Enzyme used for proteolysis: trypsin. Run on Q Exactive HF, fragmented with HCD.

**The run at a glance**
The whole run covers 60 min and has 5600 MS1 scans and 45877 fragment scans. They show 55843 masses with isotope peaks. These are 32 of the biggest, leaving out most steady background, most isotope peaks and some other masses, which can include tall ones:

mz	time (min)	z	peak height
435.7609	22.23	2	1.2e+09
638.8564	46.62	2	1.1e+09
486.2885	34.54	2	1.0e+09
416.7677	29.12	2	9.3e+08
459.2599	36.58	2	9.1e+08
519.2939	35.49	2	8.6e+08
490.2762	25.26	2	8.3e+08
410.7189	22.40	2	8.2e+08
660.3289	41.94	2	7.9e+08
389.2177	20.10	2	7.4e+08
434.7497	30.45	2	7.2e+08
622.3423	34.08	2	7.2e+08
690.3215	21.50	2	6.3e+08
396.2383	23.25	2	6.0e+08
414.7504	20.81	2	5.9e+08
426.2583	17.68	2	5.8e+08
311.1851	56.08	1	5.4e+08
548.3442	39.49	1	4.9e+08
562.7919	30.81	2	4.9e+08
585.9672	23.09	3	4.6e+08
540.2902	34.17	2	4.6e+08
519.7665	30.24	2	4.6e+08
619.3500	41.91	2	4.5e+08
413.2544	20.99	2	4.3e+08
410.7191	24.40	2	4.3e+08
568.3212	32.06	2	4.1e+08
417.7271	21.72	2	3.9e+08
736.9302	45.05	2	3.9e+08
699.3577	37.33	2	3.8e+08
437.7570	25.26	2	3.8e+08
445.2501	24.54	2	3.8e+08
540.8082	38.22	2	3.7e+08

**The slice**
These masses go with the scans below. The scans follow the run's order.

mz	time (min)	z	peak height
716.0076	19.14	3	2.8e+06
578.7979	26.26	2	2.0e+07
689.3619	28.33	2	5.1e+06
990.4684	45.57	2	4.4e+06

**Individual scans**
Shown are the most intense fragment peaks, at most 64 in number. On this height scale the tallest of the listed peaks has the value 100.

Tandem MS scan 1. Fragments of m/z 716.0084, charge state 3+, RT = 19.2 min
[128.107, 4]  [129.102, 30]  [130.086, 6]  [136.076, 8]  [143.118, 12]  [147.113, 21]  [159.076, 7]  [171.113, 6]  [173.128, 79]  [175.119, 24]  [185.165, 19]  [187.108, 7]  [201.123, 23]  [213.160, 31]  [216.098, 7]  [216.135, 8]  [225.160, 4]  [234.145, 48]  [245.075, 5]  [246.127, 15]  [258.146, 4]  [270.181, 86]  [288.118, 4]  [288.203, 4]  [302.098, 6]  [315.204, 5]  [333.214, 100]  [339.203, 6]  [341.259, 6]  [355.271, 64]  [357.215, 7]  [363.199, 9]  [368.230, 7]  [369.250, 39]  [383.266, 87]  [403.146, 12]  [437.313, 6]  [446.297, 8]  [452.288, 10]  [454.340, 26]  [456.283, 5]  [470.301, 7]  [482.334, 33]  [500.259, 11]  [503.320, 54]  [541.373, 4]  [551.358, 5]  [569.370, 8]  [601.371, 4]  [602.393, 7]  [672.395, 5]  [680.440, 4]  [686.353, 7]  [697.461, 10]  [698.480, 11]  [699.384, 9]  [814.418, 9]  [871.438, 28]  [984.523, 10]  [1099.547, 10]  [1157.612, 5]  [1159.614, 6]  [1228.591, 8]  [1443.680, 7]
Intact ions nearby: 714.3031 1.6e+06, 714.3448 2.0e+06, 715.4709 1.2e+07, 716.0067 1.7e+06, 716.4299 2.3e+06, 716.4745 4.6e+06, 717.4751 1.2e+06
Ranked matches:
1) TVTGEDVSQEDLGGASVHSTR via the M+1 peak, confident, 99%
Peak labels: a2+ = 173.128, y9+ = 871.438, y1+ = 175.119, b2+ = 201.123, y4+ = 500.259, y11+ = 1099.547, y10+ = 984.523, y3+ = 363.199, y8+ = 814.418, y12+ = 1228.591, y14+ = 1443.680, y6+ = 686.353

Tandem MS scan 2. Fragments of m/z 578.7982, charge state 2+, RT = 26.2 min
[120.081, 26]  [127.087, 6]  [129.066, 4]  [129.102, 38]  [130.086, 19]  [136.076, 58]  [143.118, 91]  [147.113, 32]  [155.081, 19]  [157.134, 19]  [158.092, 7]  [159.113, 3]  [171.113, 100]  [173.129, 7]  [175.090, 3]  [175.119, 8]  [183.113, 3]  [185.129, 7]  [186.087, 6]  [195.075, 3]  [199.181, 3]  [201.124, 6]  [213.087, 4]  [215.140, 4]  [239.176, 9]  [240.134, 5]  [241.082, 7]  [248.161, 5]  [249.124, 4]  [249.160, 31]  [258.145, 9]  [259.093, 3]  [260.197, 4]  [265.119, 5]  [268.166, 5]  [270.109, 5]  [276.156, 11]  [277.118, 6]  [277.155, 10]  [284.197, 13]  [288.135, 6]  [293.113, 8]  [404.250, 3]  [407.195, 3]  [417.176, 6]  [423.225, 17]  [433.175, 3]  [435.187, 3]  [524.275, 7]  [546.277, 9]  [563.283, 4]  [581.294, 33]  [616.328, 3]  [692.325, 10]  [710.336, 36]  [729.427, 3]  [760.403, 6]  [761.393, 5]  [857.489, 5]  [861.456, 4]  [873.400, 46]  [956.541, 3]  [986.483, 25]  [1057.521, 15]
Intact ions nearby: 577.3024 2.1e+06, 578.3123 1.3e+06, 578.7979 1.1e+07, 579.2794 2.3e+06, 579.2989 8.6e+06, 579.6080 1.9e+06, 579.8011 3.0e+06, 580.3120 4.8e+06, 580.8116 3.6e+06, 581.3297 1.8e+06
Ranked matches:
1) VALYEGTFEK, confident, 99%
Peak labels: b2+ = 171.113, a2+ = 143.118, imm(Y) = 136.076, y7+ = 873.400, y1-H2O+ = 129.102, y6+ = 710.336, y5+ = 581.294, y1+ = 147.113, LY-CO internal = 249.160, imm(F) = 120.081, y8+ = 986.483, y1-NH3+ = 130.086, AL-CO internal = 157.134, y3+ = 423.225, y9+ = 1057.521, b3+ = 284.197, y2+ = 276.156, y6-H2O+ = 692.325, LY internal = 277.155, y2-H2O+ = 258.145, YE internal = 293.113, AL internal = 185.129, y4+ = 524.275, FE internal = 277.118, YE-CO internal = 265.119, TF internal = 249.124, y5-H2O+ = 563.283, EGTF internal = 435.187

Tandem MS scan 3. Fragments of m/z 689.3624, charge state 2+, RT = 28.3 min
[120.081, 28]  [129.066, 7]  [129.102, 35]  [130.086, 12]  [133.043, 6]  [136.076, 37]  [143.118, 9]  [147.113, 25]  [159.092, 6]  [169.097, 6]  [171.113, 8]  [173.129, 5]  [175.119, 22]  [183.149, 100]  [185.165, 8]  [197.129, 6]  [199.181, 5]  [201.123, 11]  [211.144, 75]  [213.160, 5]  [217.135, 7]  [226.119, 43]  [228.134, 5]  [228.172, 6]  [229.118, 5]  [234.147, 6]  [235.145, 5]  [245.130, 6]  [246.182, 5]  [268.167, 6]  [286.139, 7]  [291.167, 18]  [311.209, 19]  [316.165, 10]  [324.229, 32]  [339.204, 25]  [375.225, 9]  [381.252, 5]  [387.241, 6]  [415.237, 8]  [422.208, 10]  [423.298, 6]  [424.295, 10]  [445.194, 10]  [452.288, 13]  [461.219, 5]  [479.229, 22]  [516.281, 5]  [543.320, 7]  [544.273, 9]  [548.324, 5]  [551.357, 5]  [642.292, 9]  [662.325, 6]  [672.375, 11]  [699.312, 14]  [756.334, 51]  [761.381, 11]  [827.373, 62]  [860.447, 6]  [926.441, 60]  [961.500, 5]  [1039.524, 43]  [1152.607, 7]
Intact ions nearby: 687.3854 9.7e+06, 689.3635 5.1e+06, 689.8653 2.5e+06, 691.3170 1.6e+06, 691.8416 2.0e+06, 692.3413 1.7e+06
Ranked matches:
1) GAPIIVAGGYGMGSK, leaning, 65%
2) GAPIVIAGGYGMGSK, doubtful, 10%
3) another sequence or form, doubtful, 25%
Peak labels (best match): PI-CO internal = 183.149, PI internal = 211.144, y9+ = 827.373, y10+ = 926.441, y8+ = 756.334, b3+ = 226.119, y11+ = 1039.524, imm(Y) = 136.076, y1-H2O+ = 129.102, PII internal = 324.229, b4+ = 339.204, y1+ = 147.113, y5+ = 479.229, a4+ = 311.209, y3+ = 291.167, y7+ = 699.312, b5+ = 452.288, y1-NH3+ = 130.086, y4+ = 422.208, a5+ = 424.295, VA-CO internal = 143.118, y6+ = 642.292, IV-CO internal = 185.165, VA internal = 171.113, y12+ = 1152.607, b2+ = 129.066, AP internal = 169.097, PIIV internal = 423.298, y2+ = 234.147, IV internal = 213.160, VAG internal = 228.134, y5-H2O+ = 461.219, b6+ = 551.357

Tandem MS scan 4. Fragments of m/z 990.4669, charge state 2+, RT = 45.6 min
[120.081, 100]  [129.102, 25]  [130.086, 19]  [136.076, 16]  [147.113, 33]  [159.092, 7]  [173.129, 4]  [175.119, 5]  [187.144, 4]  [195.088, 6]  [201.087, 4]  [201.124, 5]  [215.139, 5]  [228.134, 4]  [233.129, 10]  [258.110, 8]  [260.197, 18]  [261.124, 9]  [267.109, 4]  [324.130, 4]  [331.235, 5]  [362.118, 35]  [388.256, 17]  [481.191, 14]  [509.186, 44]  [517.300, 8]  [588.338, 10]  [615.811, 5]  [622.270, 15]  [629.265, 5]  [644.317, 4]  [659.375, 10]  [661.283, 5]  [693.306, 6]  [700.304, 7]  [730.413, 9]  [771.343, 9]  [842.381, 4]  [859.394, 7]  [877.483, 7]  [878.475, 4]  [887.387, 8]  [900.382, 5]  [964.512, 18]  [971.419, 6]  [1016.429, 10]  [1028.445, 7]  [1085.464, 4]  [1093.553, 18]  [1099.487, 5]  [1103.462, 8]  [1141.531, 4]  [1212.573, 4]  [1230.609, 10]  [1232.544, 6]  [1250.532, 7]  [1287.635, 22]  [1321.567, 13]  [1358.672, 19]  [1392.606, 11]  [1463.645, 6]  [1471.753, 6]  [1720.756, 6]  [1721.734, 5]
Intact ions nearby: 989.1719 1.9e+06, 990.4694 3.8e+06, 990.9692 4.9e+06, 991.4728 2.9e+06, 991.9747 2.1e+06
Ranked matches:
1) C(+39.99)FAFLAGHESFAAAEGAIK, leaning, 70%
2) another sequence or form, doubtful, 30%
Peak labels: imm(F) = 120.081, b4+ = 509.186, b3+ = 362.118, y1+ = 147.113, y1-H2O+ = 129.102, y13+ = 1287.635, y1-NH3+ = 130.086, y14+ = 1358.672, y10+ = 964.512, y2+ = 260.197, y11+ = 1093.553, y4+ = 388.256, b5+ = 622.270, a4+ = 481.191, b12+ = 1321.567, b13+ = 1392.606, b9+ = 1016.429, y6+ = 588.338, y7+ = 659.375, y12+ = 1230.609, y8+ = 730.413, y5+ = 517.300, b10+ = 1103.462, b8+ = 887.387, AEG internal = 258.110, b11+ = 1250.532, y9+ = 877.483, a8+ = 859.394, GH internal = 195.088, b17+ = 1720.756, b6+ = 693.306, b14+ = 1463.645, y15+ = 1471.753, y12++ = 615.811, b12++ = 661.283, y3+ = 331.235, y13++ = 644.317, AE internal = 201.087, HE internal = 267.109, GHE internal = 324.130

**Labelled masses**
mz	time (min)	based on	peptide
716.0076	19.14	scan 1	TVTGEDVSQEDLGGASVHSTR via the M+1 peak
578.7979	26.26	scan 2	VALYEGTFEK
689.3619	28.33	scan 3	GAPIIVAGGYGMGSK (uncertain)
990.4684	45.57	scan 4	C(+39.99)FAFLAGHESFAAAEGAIK (uncertain)